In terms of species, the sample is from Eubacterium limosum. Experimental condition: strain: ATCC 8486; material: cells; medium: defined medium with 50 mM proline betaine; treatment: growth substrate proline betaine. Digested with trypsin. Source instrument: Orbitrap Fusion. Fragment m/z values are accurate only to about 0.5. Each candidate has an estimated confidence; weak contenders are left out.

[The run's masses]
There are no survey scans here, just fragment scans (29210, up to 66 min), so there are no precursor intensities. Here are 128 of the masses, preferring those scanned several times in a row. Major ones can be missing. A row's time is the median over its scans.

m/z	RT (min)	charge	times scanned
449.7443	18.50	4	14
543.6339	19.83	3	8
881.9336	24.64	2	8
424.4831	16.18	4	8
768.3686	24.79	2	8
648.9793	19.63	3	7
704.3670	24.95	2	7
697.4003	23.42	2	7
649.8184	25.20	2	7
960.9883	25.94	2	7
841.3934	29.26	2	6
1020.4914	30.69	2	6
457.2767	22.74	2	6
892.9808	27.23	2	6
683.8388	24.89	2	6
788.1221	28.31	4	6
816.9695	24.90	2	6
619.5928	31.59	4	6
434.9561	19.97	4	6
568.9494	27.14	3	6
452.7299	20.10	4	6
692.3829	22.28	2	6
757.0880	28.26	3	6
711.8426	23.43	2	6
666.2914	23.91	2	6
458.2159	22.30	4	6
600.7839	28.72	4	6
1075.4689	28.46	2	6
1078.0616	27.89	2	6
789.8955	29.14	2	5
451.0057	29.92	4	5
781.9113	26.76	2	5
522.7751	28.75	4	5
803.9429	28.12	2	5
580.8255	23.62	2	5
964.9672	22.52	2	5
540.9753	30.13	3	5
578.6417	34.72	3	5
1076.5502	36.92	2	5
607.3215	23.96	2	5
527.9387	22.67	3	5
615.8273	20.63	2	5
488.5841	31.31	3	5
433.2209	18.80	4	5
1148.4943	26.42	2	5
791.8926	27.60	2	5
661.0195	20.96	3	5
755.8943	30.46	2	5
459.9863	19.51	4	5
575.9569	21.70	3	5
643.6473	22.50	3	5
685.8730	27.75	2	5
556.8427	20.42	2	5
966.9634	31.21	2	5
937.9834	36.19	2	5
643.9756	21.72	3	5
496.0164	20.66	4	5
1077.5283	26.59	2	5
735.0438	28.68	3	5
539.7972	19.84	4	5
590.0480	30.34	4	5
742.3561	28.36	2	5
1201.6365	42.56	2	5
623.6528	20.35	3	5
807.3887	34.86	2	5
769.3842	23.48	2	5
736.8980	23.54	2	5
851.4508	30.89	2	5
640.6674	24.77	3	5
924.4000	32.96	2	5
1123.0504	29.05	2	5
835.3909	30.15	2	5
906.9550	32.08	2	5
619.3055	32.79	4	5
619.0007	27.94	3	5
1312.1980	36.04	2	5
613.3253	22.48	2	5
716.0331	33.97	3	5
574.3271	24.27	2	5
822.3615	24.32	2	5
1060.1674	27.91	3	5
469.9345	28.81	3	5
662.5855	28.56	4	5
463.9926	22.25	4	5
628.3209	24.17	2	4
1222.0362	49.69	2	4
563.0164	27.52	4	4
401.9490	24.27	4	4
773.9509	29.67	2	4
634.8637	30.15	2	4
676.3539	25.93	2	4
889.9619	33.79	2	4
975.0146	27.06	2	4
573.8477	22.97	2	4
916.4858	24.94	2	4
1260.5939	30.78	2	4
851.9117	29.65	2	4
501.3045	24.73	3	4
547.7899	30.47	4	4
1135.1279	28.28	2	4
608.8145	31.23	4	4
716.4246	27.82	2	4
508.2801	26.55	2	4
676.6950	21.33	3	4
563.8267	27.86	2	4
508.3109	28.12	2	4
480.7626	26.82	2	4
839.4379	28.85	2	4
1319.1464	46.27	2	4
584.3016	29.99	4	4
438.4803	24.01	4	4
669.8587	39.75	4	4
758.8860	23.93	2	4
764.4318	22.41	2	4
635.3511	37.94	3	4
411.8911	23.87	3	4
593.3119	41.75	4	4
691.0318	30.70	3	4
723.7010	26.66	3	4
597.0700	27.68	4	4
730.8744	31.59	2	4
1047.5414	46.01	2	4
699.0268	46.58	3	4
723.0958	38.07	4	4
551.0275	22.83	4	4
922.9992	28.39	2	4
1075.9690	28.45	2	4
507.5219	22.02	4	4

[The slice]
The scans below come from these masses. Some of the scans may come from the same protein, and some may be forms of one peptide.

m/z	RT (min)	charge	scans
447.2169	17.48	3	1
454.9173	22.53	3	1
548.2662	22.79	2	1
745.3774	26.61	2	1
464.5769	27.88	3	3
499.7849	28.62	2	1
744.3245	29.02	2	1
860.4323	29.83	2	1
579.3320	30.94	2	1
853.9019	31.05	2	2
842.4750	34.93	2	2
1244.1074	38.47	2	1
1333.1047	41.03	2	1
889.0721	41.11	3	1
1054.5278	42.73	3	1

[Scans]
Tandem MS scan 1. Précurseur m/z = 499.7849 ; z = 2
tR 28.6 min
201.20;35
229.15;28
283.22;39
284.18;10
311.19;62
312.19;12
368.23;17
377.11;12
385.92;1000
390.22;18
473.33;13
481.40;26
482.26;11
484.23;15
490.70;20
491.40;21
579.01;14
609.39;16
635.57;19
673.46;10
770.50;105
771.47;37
Proposed sequence: DIPGLLTNR (very likely, 90%)
Source protein: Dihydrolipoyl dehydrogenase (B2M23_13215, A0AAC9QVJ8)
Annotated peaks:
| m/z | ion |
|---|---|
| 390.22 | y3 |
| 770.50 | y7 |
| 385.92 | y7(2+) |
| 229.15 | b2 |
| 609.39 | b6 |
| 201.20 | a2 |
| 771.47 | y7 13C |

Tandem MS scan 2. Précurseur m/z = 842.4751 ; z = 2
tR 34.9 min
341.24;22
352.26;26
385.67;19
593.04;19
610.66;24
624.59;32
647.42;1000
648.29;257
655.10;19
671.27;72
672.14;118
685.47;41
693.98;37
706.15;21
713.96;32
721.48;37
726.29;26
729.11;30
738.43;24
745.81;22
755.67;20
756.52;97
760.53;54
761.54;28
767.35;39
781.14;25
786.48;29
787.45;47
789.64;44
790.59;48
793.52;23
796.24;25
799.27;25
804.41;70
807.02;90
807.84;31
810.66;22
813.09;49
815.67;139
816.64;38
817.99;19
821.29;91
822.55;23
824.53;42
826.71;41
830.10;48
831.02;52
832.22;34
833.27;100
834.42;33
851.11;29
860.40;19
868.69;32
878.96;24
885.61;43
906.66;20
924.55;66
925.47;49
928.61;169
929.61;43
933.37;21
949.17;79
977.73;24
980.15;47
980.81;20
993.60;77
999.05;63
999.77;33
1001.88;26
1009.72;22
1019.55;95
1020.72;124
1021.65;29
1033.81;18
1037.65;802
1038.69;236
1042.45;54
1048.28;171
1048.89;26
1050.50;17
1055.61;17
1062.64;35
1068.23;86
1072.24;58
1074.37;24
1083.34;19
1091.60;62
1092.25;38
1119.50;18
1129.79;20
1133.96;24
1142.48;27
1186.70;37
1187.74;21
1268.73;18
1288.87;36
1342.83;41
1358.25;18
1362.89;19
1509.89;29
Proposed sequence: LVIATGSNPAIPDLFR (near certain, 99%)
Source protein: Dihydrolipoyl dehydrogenase (B2M23_13215, A0AAC9QVJ8)
Annotated peaks:
| m/z | ion |
|---|---|
| 647.42 | y5 |
| 760.53 | y6 |
| 928.61 | y8 |
| 1186.70 | y11 |
| 756.52 | b8 |
| 924.55 | b10 |
| 1037.65 | b11 |
| 1362.89 | b14 |
| 1509.89 | b15 |
| 738.43 | b8-18 |
| 1019.55 | b11-18 |
| 1020.72 | b11-17 |
| 833.27 | precursor-18(2+) |
| 648.29 | y5 13C |
| 761.54 | y6 13C |
| 925.47 | b10 13C |
| 929.61 | y8 13C |
| 1021.65 | b11-17 13C |
| 1038.69 | b11 13C |
| 1187.74 | y11 13C |

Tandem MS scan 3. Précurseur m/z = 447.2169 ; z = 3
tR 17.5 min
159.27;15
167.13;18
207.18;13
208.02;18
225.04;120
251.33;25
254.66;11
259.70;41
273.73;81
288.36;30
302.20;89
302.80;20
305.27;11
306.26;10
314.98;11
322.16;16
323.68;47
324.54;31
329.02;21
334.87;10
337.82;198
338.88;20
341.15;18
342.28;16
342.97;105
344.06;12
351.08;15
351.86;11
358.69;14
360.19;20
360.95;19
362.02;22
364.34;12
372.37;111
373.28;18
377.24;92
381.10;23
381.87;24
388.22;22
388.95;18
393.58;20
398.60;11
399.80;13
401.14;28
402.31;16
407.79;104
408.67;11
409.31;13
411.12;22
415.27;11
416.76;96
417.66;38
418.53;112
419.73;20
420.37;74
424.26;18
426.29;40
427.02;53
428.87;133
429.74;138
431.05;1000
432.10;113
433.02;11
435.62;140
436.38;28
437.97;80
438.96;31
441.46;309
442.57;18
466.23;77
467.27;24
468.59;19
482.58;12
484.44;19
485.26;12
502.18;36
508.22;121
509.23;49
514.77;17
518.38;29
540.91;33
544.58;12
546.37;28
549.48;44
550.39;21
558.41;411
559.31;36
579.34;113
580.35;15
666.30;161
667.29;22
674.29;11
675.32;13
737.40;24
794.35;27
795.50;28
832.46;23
Proposed sequence: SHLAHGASAMAMR (near certain, 99%)
Source protein: Dihydrolipoyl dehydrogenase (B2M23_13215, A0AAC9QVJ8)
Annotated peaks:
| m/z | ion |
|---|---|
| 377.24 | y3 |
| 508.22 | y4 |
| 579.34 | y5 |
| 666.30 | y6 |
| 737.40 | y7 |
| 794.35 | y8 |
| 466.23 | y9(2+) |
| 558.41 | y11(2+) |
| 418.53 | y12(3+) |
| 225.04 | b2 |
| 546.37 | b5 |
| 273.73 | b5(2+) |
| 302.20 | b6(2+) |
| 337.82 | b7(2+) |
| 832.46 | b9 |
| 416.76 | b9(2+) |
| 372.37 | b8-18(2+) |
| 407.79 | b9-18(2+) |
| 441.46 | precursor-18(3+) |
| 509.23 | y4 13C |
| 580.35 | y5 13C |
| 667.29 | y6 13C |

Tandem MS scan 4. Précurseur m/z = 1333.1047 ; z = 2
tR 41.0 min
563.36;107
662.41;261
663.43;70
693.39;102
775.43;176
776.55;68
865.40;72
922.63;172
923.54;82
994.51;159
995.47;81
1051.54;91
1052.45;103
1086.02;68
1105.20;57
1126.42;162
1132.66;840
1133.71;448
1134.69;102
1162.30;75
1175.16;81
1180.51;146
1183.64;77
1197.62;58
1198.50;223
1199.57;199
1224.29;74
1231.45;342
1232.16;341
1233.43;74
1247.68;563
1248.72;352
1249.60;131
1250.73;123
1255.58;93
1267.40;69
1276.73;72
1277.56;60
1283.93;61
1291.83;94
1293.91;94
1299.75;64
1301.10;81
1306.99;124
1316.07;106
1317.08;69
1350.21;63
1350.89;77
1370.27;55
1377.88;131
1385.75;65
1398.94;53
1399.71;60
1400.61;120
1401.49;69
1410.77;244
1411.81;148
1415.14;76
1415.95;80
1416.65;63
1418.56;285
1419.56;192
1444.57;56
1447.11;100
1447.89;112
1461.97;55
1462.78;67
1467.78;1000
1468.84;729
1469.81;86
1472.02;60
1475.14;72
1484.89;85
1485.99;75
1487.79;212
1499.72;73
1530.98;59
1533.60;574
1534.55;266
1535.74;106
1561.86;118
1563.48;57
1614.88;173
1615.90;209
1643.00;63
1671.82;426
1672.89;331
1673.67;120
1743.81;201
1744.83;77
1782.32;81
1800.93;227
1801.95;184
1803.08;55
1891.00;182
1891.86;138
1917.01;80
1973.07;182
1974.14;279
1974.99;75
Proposed sequence: IADDFMGDEGFGYDPLFIVEETGK (near certain, 99%)
Source protein: dITP/XTP pyrophosphatase (B2M23_12445, A0AAC9W3I1)
Annotated peaks:
| m/z | ion |
|---|---|
| 563.36 | y5 |
| 662.41 | y6 |
| 775.43 | y7 |
| 922.63 | y8 |
| 1132.66 | y10 |
| 1247.68 | y11 |
| 1410.77 | y12 |
| 1467.78 | y13 |
| 1614.88 | y14 |
| 1671.82 | y15 |
| 1800.93 | y16 |
| 1973.07 | y18 |
| 1052.45 | y19(2+) |
| 1183.64 | y21(2+) |
| 1276.73 | y23(2+) |
| 693.39 | b6 |
| 865.40 | b8 |
| 994.51 | b9 |
| 1051.54 | b10 |
| 1198.50 | b11 |
| 1255.58 | b12 |
| 1418.56 | b13 |
| 1533.60 | b14 |
| 1743.81 | b16 |
| 1232.16 | y22-18(2+) |
| 1180.51 | b11-18 |
| 1400.61 | b13-18 |
| 663.43 | y6 13C |
| 776.55 | y7 13C |
| 923.54 | y8 13C |
| 995.47 | b9 13C |
| 1133.71 | y10 13C |
| 1199.57 | b11 13C |
| 1248.72 | y11 13C |
| 1401.49 | b13-18 13C |
| 1411.81 | y12 13C |
| 1419.56 | b13 13C |
| 1468.84 | y13 13C |
| 1534.55 | b14 13C |
| 1615.90 | y14 13C |
| 1672.89 | y15 13C |
| 1744.83 | b16 13C |
| 1801.95 | y16 13C |

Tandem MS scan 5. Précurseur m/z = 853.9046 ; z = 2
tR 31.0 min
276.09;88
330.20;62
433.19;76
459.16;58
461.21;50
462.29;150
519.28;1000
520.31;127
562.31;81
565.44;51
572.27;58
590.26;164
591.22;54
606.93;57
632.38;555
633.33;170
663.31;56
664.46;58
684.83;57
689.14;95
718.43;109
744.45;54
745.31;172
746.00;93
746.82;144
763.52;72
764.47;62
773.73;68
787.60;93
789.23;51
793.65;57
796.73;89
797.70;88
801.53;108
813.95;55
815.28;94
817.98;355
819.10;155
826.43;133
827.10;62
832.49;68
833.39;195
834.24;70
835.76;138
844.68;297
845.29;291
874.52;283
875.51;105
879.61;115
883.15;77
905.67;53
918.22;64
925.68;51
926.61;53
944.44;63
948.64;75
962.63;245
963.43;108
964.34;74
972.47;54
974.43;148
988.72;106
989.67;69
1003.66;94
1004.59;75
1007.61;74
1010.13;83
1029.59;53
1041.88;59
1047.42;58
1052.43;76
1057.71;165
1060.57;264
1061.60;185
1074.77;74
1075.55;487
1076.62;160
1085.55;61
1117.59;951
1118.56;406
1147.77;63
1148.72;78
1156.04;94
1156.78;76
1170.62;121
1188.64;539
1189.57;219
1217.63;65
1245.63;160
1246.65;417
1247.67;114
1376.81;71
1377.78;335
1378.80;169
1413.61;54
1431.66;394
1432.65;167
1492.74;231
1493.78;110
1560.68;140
Proposed sequence: ITDMEGGEEIIGWEK (near certain, 99%)
Source protein: Dihydrolipoyl dehydrogenase (B2M23_13215, A0AAC9QVJ8)
Annotated peaks:
| m/z | ion |
|---|---|
| 276.09 | y2 |
| 462.29 | y3 |
| 519.28 | y4 |
| 632.38 | y5 |
| 874.52 | y7 |
| 1003.66 | y8 |
| 1060.57 | y9 |
| 1117.59 | y10 |
| 1246.65 | y11 |
| 1377.78 | y12 |
| 1492.74 | y13 |
| 746.82 | y13(2+) |
| 330.20 | b3 |
| 461.21 | b4 |
| 590.26 | b5 |
| 833.39 | b8 |
| 1075.55 | b10 |
| 1188.64 | b11 |
| 1245.63 | b12 |
| 1431.66 | b13 |
| 1560.68 | b14 |
| 572.27 | b5-18 |
| 815.28 | b8-18 |
| 944.44 | b9-18 |
| 1170.62 | b11-18 |
| 1413.61 | b13-18 |
| 433.19 | a4 |
| 562.31 | a5 |
| 1217.63 | a12 |
| 520.31 | y4 13C |
| 591.22 | b5 13C |
| 633.33 | y5 13C |
| 834.24 | b8 13C |
| 875.51 | y7 13C |
| 1004.59 | y8 13C |
| 1061.60 | y9 13C |
| 1076.62 | b10 13C |
| 1118.56 | y10 13C |
| 1189.57 | b11 13C |
| 1247.67 | y11 13C |
| 1378.80 | y12 13C |
| 1432.65 | b13 13C |
| 1493.78 | y13 13C |

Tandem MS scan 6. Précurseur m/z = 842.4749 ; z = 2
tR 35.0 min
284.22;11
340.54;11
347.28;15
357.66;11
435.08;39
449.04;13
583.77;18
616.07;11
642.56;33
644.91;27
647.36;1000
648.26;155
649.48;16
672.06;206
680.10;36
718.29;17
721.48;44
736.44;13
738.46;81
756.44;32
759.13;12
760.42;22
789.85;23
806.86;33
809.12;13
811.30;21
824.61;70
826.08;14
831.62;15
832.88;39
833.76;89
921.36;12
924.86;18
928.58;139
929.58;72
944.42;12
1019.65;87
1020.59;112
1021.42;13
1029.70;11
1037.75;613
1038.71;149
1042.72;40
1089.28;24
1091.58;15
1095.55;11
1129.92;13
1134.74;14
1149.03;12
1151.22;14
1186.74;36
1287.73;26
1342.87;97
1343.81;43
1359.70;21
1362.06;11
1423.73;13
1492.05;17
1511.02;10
The same precursor as scan 2 and at about the same time. Shared peaks include scan 2's b8, b11, y5, y6, y8 and y11.
Proposed sequence: LVIATGSNPAIPDLFR (near certain, 99%)
Source protein: Dihydrolipoyl dehydrogenase (B2M23_13215, A0AAC9QVJ8)
Annotated peaks:
| m/z | ion |
|---|---|
| 435.08 | y3 |
| 647.36 | y5 |
| 760.42 | y6 |
| 928.58 | y8 |
| 1042.72 | y9 |
| 1186.74 | y11 |
| 1287.73 | y12 |
| 680.10 | y13(2+) |
| 642.56 | b7 |
| 756.44 | b8 |
| 1037.75 | b11 |
| 738.46 | b8-18 |
| 1019.65 | b11-18 |
| 1020.59 | b11-17 |
| 833.76 | precursor-18(2+) |
| 648.26 | y5 13C |
| 929.58 | y8 13C |
| 1021.42 | b11-17 13C |
| 1038.71 | b11 13C |

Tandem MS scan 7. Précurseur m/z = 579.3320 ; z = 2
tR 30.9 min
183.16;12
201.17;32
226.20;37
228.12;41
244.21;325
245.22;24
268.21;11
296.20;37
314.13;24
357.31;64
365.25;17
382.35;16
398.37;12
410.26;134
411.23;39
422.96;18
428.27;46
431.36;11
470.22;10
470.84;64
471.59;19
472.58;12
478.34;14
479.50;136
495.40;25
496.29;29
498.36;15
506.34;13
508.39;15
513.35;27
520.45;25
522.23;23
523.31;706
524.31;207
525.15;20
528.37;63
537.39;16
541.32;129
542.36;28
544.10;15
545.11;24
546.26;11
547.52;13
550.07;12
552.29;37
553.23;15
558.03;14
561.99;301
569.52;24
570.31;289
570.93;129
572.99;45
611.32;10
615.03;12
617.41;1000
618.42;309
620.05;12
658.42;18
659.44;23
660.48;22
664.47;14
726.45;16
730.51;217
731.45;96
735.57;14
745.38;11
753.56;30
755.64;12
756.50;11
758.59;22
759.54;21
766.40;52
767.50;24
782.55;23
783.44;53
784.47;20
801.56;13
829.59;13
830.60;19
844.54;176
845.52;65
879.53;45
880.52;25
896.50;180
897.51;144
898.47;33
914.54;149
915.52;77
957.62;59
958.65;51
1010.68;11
Proposed sequence: EALNLPYLPK (near certain, 99%)
Source protein: Dihydrolipoyl dehydrogenase (B2M23_13215, A0AAC9QVJ8)
Annotated peaks:
| m/z | ion |
|---|---|
| 244.21 | y2 |
| 357.31 | y3 |
| 520.45 | y4 |
| 617.41 | y5 |
| 730.51 | y6 |
| 844.54 | y7 |
| 957.62 | y8 |
| 479.50 | y8(2+) |
| 201.17 | b2 |
| 314.13 | b3 |
| 428.27 | b4 |
| 541.32 | b5 |
| 914.54 | b8 |
| 226.20 | y2-18 |
| 296.20 | b3-18 |
| 410.26 | b4-18 |
| 523.31 | b5-18 |
| 783.44 | b7-18 |
| 896.50 | b8-18 |
| 513.35 | a5 |
| 570.31 | precursor-18(2+) |
| 542.36 | b5 13C |
| 618.42 | y5 13C |
| 731.45 | y6 13C |
| 845.52 | y7 13C |
| 915.52 | b8 13C |

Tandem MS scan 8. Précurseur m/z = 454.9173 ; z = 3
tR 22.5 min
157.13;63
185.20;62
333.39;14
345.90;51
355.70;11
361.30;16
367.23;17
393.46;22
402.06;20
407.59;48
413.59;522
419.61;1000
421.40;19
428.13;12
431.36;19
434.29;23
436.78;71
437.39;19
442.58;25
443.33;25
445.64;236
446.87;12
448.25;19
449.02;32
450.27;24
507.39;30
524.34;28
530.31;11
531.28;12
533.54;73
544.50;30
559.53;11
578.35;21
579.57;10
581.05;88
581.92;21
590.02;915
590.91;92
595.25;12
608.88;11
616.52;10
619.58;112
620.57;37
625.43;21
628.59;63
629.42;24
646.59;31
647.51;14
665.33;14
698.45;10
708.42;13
Proposed sequence: ALIRDESQGFVK (near certain, 99%)
Source protein: Dihydrolipoyl dehydrogenase (B2M23_13215, A0AAC9QVJ8)
Annotated peaks:
| m/z | ion |
|---|---|
| 578.35 | y5 |
| 533.54 | y9(2+) |
| 590.02 | y10(2+) |
| 646.59 | y11(2+) |
| 185.20 | b2 |
| 581.05 | y10-18(2+) |
| 157.13 | a2 |

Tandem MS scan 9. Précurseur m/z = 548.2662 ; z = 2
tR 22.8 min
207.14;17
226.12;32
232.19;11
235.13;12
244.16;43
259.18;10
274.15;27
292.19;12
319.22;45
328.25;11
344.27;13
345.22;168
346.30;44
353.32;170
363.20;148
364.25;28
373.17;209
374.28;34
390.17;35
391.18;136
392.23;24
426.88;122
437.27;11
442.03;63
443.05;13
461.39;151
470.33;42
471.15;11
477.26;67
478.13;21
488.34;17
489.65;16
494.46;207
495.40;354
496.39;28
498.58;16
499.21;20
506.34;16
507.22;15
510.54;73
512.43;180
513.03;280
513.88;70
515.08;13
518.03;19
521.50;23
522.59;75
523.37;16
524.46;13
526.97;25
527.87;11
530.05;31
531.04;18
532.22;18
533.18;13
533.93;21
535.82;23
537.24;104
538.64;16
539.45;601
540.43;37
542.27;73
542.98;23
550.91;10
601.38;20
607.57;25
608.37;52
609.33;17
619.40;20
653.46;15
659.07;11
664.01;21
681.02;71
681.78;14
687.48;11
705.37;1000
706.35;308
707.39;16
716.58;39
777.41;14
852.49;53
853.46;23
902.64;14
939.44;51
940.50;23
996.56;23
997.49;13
Proposed sequence: VGSFPMSASGR (near certain, 99%)
Source protein: Dihydrolipoyl dehydrogenase (B2M23_13215, A0AAC9QVJ8)
Annotated peaks:
| m/z | ion |
|---|---|
| 319.22 | y3 |
| 390.17 | y4 |
| 477.26 | y5 |
| 608.37 | y6 |
| 705.37 | y7 |
| 353.32 | y7(2+) |
| 852.49 | y8 |
| 426.88 | y8(2+) |
| 939.44 | y9 |
| 996.56 | y10 |
| 244.16 | b3 |
| 391.18 | b4 |
| 619.40 | b6 |
| 461.39 | y9-18(2+) |
| 226.12 | b3-18 |
| 601.38 | b6-18 |
| 363.20 | a4 |
| 373.17 | b4-18 or y4-17 |
| 539.45 | precursor-18(2+) |
| 392.23 | b4 13C |
| 478.13 | y5 13C |
| 609.33 | y6 13C |
| 853.46 | y8 13C |
| 940.50 | y9 13C |
| 997.49 | y10 13C |

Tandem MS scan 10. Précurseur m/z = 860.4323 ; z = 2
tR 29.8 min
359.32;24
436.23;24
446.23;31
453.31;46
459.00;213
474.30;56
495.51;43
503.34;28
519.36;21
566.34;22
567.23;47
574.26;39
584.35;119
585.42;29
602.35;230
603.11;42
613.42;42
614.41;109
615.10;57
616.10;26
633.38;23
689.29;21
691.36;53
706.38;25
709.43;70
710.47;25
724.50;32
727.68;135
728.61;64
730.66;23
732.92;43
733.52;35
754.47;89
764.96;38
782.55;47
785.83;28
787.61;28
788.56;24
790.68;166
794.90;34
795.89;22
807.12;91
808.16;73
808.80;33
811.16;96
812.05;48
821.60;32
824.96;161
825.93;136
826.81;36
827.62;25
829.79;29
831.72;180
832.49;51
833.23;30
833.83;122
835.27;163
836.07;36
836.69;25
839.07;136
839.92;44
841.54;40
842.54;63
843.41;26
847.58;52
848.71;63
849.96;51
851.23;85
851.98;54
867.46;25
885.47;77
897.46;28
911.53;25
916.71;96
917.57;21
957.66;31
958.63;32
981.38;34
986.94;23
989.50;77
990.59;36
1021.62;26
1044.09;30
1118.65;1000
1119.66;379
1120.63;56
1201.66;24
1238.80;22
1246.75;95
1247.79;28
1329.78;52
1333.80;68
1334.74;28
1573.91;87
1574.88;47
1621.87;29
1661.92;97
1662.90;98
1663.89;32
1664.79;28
Proposed sequence: GVVMSQPSVNMAQMIK (near certain, 99%)
Source protein: Dihydrolipoyl dehydrogenase (B2M23_13215, A0AAC9QVJ8)
Annotated peaks:
| m/z | ion |
|---|---|
| 519.36 | y4 |
| 1021.62 | y9 |
| 1118.65 | y10 |
| 1246.75 | y11 |
| 1333.80 | y12 |
| 732.92 | y13(2+) |
| 1662.90 | y15 |
| 474.30 | b5 |
| 602.35 | b6 |
| 885.47 | b9 |
| 1201.66 | b12 |
| 1329.78 | b13 |
| 1573.91 | b15 |
| 584.35 | b6-18 |
| 867.46 | b9-18 |
| 359.32 | a4 |
| 446.23 | a5 |
| 574.26 | a6 |
| 851.23 | precursor-18(2+) |
| 1119.66 | y10 13C |
| 1247.79 | y11 13C |
| 1334.74 | y12 13C |
| 1574.88 | b15 13C |
| 1663.89 | y15 13C |

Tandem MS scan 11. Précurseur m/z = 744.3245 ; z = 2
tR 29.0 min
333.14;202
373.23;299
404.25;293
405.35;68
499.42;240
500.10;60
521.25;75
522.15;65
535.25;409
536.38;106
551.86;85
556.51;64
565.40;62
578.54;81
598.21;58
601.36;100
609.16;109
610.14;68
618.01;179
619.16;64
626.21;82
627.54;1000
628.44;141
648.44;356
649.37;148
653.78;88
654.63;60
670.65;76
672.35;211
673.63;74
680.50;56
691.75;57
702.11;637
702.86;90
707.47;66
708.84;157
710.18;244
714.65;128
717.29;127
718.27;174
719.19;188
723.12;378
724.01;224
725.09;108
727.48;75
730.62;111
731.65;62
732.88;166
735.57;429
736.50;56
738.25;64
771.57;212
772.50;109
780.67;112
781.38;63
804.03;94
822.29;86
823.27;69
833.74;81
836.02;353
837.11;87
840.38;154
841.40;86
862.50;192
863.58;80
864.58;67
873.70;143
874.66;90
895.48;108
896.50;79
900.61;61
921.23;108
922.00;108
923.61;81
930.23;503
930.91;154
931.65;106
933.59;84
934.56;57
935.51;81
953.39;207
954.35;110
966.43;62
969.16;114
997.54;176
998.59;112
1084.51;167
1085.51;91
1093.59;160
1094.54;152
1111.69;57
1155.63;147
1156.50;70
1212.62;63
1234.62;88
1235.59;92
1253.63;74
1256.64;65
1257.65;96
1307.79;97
Proposed sequence: SFC[+57.0215]C[+57.0215]ADVLMATGR (near certain, 99%)
Source protein: Dihydrolipoyl dehydrogenase (B2M23_13215, A0AAC9QVJ8)
Annotated peaks:
| m/z | ion |
|---|---|
| 333.14 | y3 |
| 404.25 | y4 |
| 535.25 | y5 |
| 648.44 | y6 |
| 862.50 | y8 |
| 933.59 | y9 |
| 1093.59 | y10 |
| 1253.63 | y11 |
| 627.54 | y11(2+) |
| 626.21 | b5 |
| 840.38 | b7 |
| 953.39 | b8 |
| 1084.51 | b9 |
| 1155.63 | b10 |
| 1256.64 | b11 |
| 1235.59 | y11-18 |
| 822.29 | b7-18 |
| 935.51 | b8-18 |
| 598.21 | a5 |
| 735.57 | precursor-18(2+) |
| 405.35 | y4 13C |
| 536.38 | y5 13C |
| 649.37 | y6 13C |
| 841.40 | b7 13C |
| 863.58 | y8 13C |
| 934.56 | y9 13C |
| 954.35 | b8 13C |
| 1085.51 | b9 13C |
| 1156.50 | b10 13C |

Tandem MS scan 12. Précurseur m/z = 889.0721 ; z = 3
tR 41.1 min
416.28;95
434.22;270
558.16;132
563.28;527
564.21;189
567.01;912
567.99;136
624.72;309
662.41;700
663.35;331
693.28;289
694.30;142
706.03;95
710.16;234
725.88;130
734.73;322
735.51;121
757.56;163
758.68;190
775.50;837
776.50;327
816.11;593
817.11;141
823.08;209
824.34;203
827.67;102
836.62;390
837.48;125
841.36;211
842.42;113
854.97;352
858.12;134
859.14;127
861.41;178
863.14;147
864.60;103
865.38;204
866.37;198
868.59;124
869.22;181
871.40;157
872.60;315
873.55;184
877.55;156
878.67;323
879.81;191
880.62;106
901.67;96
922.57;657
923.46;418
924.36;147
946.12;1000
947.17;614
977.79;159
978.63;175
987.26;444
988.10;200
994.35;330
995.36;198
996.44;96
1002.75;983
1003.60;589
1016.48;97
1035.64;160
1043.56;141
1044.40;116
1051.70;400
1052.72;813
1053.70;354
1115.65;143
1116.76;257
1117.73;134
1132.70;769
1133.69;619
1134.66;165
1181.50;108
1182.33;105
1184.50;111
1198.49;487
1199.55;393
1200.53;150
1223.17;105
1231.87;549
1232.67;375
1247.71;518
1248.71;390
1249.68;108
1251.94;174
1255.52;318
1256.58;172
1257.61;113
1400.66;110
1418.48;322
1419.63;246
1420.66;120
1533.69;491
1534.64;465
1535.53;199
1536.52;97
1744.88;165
Same neutral mass as scan 4, in a different charge state and at about the same time. Recurring here: scan 4's b14, y5, y6, y7, y8, y10, y11 and y19(2+).
Proposed sequence: IADDFMGDEGFGYDPLFIVEETGK (near certain, 99%)
Source protein: dITP/XTP pyrophosphatase (B2M23_12445, A0AAC9W3I1)
Annotated peaks:
| m/z | ion |
|---|---|
| 434.22 | y4 |
| 563.28 | y5 |
| 662.41 | y6 |
| 775.50 | y7 |
| 922.57 | y8 |
| 1035.64 | y9 |
| 1132.70 | y10 |
| 567.01 | y10(2+) |
| 1247.71 | y11 |
| 706.03 | y12(2+) |
| 734.73 | y13(2+) |
| 836.62 | y15(2+) |
| 987.26 | y18(2+) |
| 1052.72 | y19(2+) |
| 693.28 | b6 |
| 865.38 | b8 |
| 994.35 | b9 |
| 1198.49 | b11 |
| 1255.52 | b12 |
| 1418.48 | b13 |
| 710.16 | b13(2+) |
| 1533.69 | b14 |
| 816.11 | b15(2+) |
| 872.60 | b16(2+) |
| 946.12 | b17(2+) |
| 1002.75 | b18(2+) |
| 1116.76 | b20(2+) |
| 1231.87 | b22(2+) |
| 416.28 | y4-18 |
| 1115.65 | y10-17 |
| 827.67 | y15-18(2+) |
| 1400.66 | b13-18 |
| 564.21 | y5 13C |
| 663.35 | y6 13C |
| 694.30 | b6 13C |
| 776.50 | y7 13C |
| 923.46 | y8 13C |
| 995.36 | b9 13C |
| 1133.69 | y10 13C |
| 1199.55 | b11 13C |
| 1248.71 | y11 13C |
| 1256.58 | b12 13C |
| 1419.63 | b13 13C |
| 1534.64 | b14 13C |

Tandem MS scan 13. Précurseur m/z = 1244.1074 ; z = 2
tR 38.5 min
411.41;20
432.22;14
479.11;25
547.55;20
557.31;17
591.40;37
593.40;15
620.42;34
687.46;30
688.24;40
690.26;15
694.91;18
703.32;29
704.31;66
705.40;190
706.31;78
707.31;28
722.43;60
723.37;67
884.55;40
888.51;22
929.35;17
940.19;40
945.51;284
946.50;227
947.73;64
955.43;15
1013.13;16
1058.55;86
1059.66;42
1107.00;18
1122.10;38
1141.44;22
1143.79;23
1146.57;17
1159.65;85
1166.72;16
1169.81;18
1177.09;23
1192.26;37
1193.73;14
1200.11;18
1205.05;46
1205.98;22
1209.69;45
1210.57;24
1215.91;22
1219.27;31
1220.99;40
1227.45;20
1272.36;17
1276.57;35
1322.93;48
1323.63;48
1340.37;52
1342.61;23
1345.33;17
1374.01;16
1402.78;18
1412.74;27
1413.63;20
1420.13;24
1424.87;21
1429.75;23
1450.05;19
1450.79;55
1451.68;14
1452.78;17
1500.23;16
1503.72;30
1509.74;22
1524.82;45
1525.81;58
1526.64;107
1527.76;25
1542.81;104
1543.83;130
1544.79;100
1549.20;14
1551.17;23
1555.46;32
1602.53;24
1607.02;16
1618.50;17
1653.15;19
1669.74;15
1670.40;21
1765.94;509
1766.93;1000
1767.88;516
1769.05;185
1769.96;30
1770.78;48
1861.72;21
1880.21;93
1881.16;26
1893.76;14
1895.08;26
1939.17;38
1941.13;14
Proposed sequence: MNYSLIPSC[+57.0215]VYTLPEVASVGMR (very likely, 90%)
Source protein: Dihydrolipoyl dehydrogenase (B2M23_13215, A0AAC9QVJ8)
Annotated peaks:
| m/z | ion |
|---|---|
| 620.42 | y6 |
| 945.51 | y9 |
| 1058.55 | y10 |
| 1159.65 | y11 |
| 1765.94 | y16 |
| 940.19 | y17(2+) |
| 722.43 | b6 |
| 1429.75 | b12 |
| 1542.81 | b13 |
| 479.11 | b4-17 |
| 591.40 | b5-18 |
| 704.31 | b6-18 |
| 705.40 | b6-17 |
| 888.51 | b8-18 |
| 1412.74 | b12-17 |
| 1524.82 | b13-18 |
| 1525.81 | b13-17 |
| 706.31 | b6-17 13C |
| 1059.66 | y10 13C |
| 1413.63 | b12-17 13C |

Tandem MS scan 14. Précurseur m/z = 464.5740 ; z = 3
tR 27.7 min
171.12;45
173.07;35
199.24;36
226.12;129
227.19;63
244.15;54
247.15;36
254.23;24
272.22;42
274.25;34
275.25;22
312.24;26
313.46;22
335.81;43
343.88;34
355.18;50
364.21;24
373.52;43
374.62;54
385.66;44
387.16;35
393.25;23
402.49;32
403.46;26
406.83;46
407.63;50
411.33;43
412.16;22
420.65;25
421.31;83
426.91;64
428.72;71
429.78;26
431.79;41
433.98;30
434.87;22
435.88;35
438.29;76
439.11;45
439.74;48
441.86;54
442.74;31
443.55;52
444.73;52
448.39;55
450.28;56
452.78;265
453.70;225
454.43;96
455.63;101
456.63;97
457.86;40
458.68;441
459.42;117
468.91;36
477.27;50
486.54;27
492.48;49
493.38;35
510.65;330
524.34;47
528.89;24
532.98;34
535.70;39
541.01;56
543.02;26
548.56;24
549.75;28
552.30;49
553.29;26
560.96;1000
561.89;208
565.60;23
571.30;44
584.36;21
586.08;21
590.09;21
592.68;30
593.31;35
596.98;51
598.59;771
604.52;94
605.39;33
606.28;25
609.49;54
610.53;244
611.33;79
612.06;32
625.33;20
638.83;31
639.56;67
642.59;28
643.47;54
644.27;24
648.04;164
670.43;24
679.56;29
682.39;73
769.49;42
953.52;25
Proposed sequence: N[+0.9840]GVTIHYNAFVR (near certain, 98%)
Source protein: Dihydrolipoyl dehydrogenase (B2M23_13215, A0AAC9QVJ8)
Annotated peaks:
| m/z | ion |
|---|---|
| 274.25 | y2 |
| 421.31 | y3 |
| 510.65 | y8(2+) |
| 560.96 | y9(2+) |
| 610.53 | y10(2+) |
| 173.07 | b2 |
| 272.22 | b3 |
| 458.68 | precursor-18(3+) |

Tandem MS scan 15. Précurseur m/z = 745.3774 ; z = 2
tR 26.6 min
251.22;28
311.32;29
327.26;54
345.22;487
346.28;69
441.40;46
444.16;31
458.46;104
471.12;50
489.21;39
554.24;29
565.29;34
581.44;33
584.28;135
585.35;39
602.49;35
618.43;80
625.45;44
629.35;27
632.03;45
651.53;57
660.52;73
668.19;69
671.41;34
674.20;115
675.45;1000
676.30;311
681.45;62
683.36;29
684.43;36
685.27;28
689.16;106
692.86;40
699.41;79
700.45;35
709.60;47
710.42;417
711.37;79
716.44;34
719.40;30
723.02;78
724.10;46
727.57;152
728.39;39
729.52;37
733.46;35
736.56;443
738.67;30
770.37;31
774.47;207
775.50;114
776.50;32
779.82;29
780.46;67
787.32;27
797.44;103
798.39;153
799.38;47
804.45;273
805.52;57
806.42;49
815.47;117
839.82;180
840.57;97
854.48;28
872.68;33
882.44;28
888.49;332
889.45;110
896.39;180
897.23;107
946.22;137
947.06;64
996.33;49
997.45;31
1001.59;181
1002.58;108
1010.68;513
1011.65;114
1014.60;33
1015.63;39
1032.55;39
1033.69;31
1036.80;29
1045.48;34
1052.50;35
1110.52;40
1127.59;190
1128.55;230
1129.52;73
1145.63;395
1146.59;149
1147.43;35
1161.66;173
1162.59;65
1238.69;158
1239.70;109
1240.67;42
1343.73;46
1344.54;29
Proposed sequence: LGGTC[+57.0215]LNVGC[+57.0215]IPTK (near certain, 99%)
Source protein: Dihydrolipoyl dehydrogenase (B2M23_13215, A0AAC9QVJ8)
Annotated peaks:
| m/z | ion |
|---|---|
| 345.22 | y3 |
| 458.46 | y4 |
| 618.43 | y5 |
| 675.45 | y6 |
| 774.47 | y7 |
| 888.49 | y8 |
| 1001.59 | y9 |
| 1161.66 | y10 |
| 689.16 | y13(2+) |
| 489.21 | b5 |
| 602.49 | b6 |
| 716.44 | b7 |
| 815.47 | b8 |
| 1032.55 | b10 |
| 1145.63 | b11 |
| 1343.73 | b13 |
| 327.26 | y3-18 |
| 441.40 | y4-17 |
| 311.32 | b4-18 |
| 584.28 | b6-18 |
| 699.41 | b7-17 |
| 797.44 | b8-18 |
| 798.39 | b8-17 |
| 854.48 | b9-18 |
| 1127.59 | b11-18 |
| 1128.55 | b11-17 |
| 736.56 | precursor-18(2+) |
| 676.30 | y6 13C |
| 700.45 | b7-17 13C |
| 775.50 | y7 13C |
| 799.38 | b8-17 13C |
| 889.45 | y8 13C |
| 1002.58 | y9 13C |
| 1033.69 | b10 13C |
| 1129.52 | b11-17 13C |
| 1146.59 | b11 13C |
| 1162.59 | y10 13C |
| 1344.54 | b13 13C |

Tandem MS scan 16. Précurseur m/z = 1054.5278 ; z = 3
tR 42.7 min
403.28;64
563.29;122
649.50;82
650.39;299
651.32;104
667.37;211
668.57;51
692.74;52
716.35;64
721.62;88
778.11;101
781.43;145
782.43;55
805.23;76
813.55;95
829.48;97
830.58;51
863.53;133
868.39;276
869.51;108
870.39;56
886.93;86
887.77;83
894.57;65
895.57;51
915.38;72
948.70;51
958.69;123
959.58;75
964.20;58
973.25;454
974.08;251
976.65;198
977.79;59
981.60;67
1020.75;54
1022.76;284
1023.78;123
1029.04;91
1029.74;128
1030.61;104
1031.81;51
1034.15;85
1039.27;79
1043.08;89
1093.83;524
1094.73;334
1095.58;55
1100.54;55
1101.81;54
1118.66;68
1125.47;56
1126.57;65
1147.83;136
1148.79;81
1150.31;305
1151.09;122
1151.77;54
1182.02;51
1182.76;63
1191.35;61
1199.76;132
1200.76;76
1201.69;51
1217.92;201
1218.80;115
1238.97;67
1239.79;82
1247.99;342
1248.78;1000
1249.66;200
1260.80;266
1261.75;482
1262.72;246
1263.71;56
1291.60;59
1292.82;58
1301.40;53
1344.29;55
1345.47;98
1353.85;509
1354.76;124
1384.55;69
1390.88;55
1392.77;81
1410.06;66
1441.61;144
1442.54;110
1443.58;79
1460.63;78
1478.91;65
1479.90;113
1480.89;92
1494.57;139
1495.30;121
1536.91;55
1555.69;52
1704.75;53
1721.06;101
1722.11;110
Proposed sequence: no peptide assigned

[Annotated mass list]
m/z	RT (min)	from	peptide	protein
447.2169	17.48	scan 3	SHLAHGASAMAMR	Dihydrolipoyl dehydrogenase (A0AAC9QVJ8)
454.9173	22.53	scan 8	ALIRDESQGFVK	Dihydrolipoyl dehydrogenase (A0AAC9QVJ8)
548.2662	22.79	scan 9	VGSFPMSASGR	Dihydrolipoyl dehydrogenase (A0AAC9QVJ8)
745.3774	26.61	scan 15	LGGTC[+57.0215]LNVGC[+57.0215]IPTK	Dihydrolipoyl dehydrogenase (A0AAC9QVJ8)
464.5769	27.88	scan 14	N[+0.9840]GVTIHYNAFVR	Dihydrolipoyl dehydrogenase (A0AAC9QVJ8)
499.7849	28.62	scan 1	DIPGLLTNR	Dihydrolipoyl dehydrogenase (A0AAC9QVJ8)
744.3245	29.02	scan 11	SFC[+57.0215]C[+57.0215]ADVLMATGR	Dihydrolipoyl dehydrogenase (A0AAC9QVJ8)
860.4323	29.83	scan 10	GVVMSQPSVNMAQMIK	Dihydrolipoyl dehydrogenase (A0AAC9QVJ8)
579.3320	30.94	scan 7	EALNLPYLPK	Dihydrolipoyl dehydrogenase (A0AAC9QVJ8)
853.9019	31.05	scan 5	ITDMEGGEEIIGWEK	Dihydrolipoyl dehydrogenase (A0AAC9QVJ8)
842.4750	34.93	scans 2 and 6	LVIATGSNPAIPDLFR	Dihydrolipoyl dehydrogenase (A0AAC9QVJ8)
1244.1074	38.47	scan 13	MNYSLIPSC[+57.0215]VYTLPEVASVGMR	Dihydrolipoyl dehydrogenase (A0AAC9QVJ8)
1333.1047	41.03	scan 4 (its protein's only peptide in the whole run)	IADDFMGDEGFGYDPLFIVEETGK	dITP/XTP pyrophosphatase (A0AAC9W3I1) (rests on one peptide)
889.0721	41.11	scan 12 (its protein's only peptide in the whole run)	IADDFMGDEGFGYDPLFIVEETGK	dITP/XTP pyrophosphatase (A0AAC9W3I1) (rests on one peptide)
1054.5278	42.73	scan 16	unassigned	-

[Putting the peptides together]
- Scans 1, 2, 3, 5, 6, 7, 8, 9, 10, 11, 13, 14 and 15: 12 peptides of Dihydrolipoyl dehydrogenase (B2M23_13215, A0AAC9QVJ8). These scans cover residues 43-56, 75-90, 129-178, 231-242, 266-278, 320-332, 345-366 and 379-401 of its 474 residues.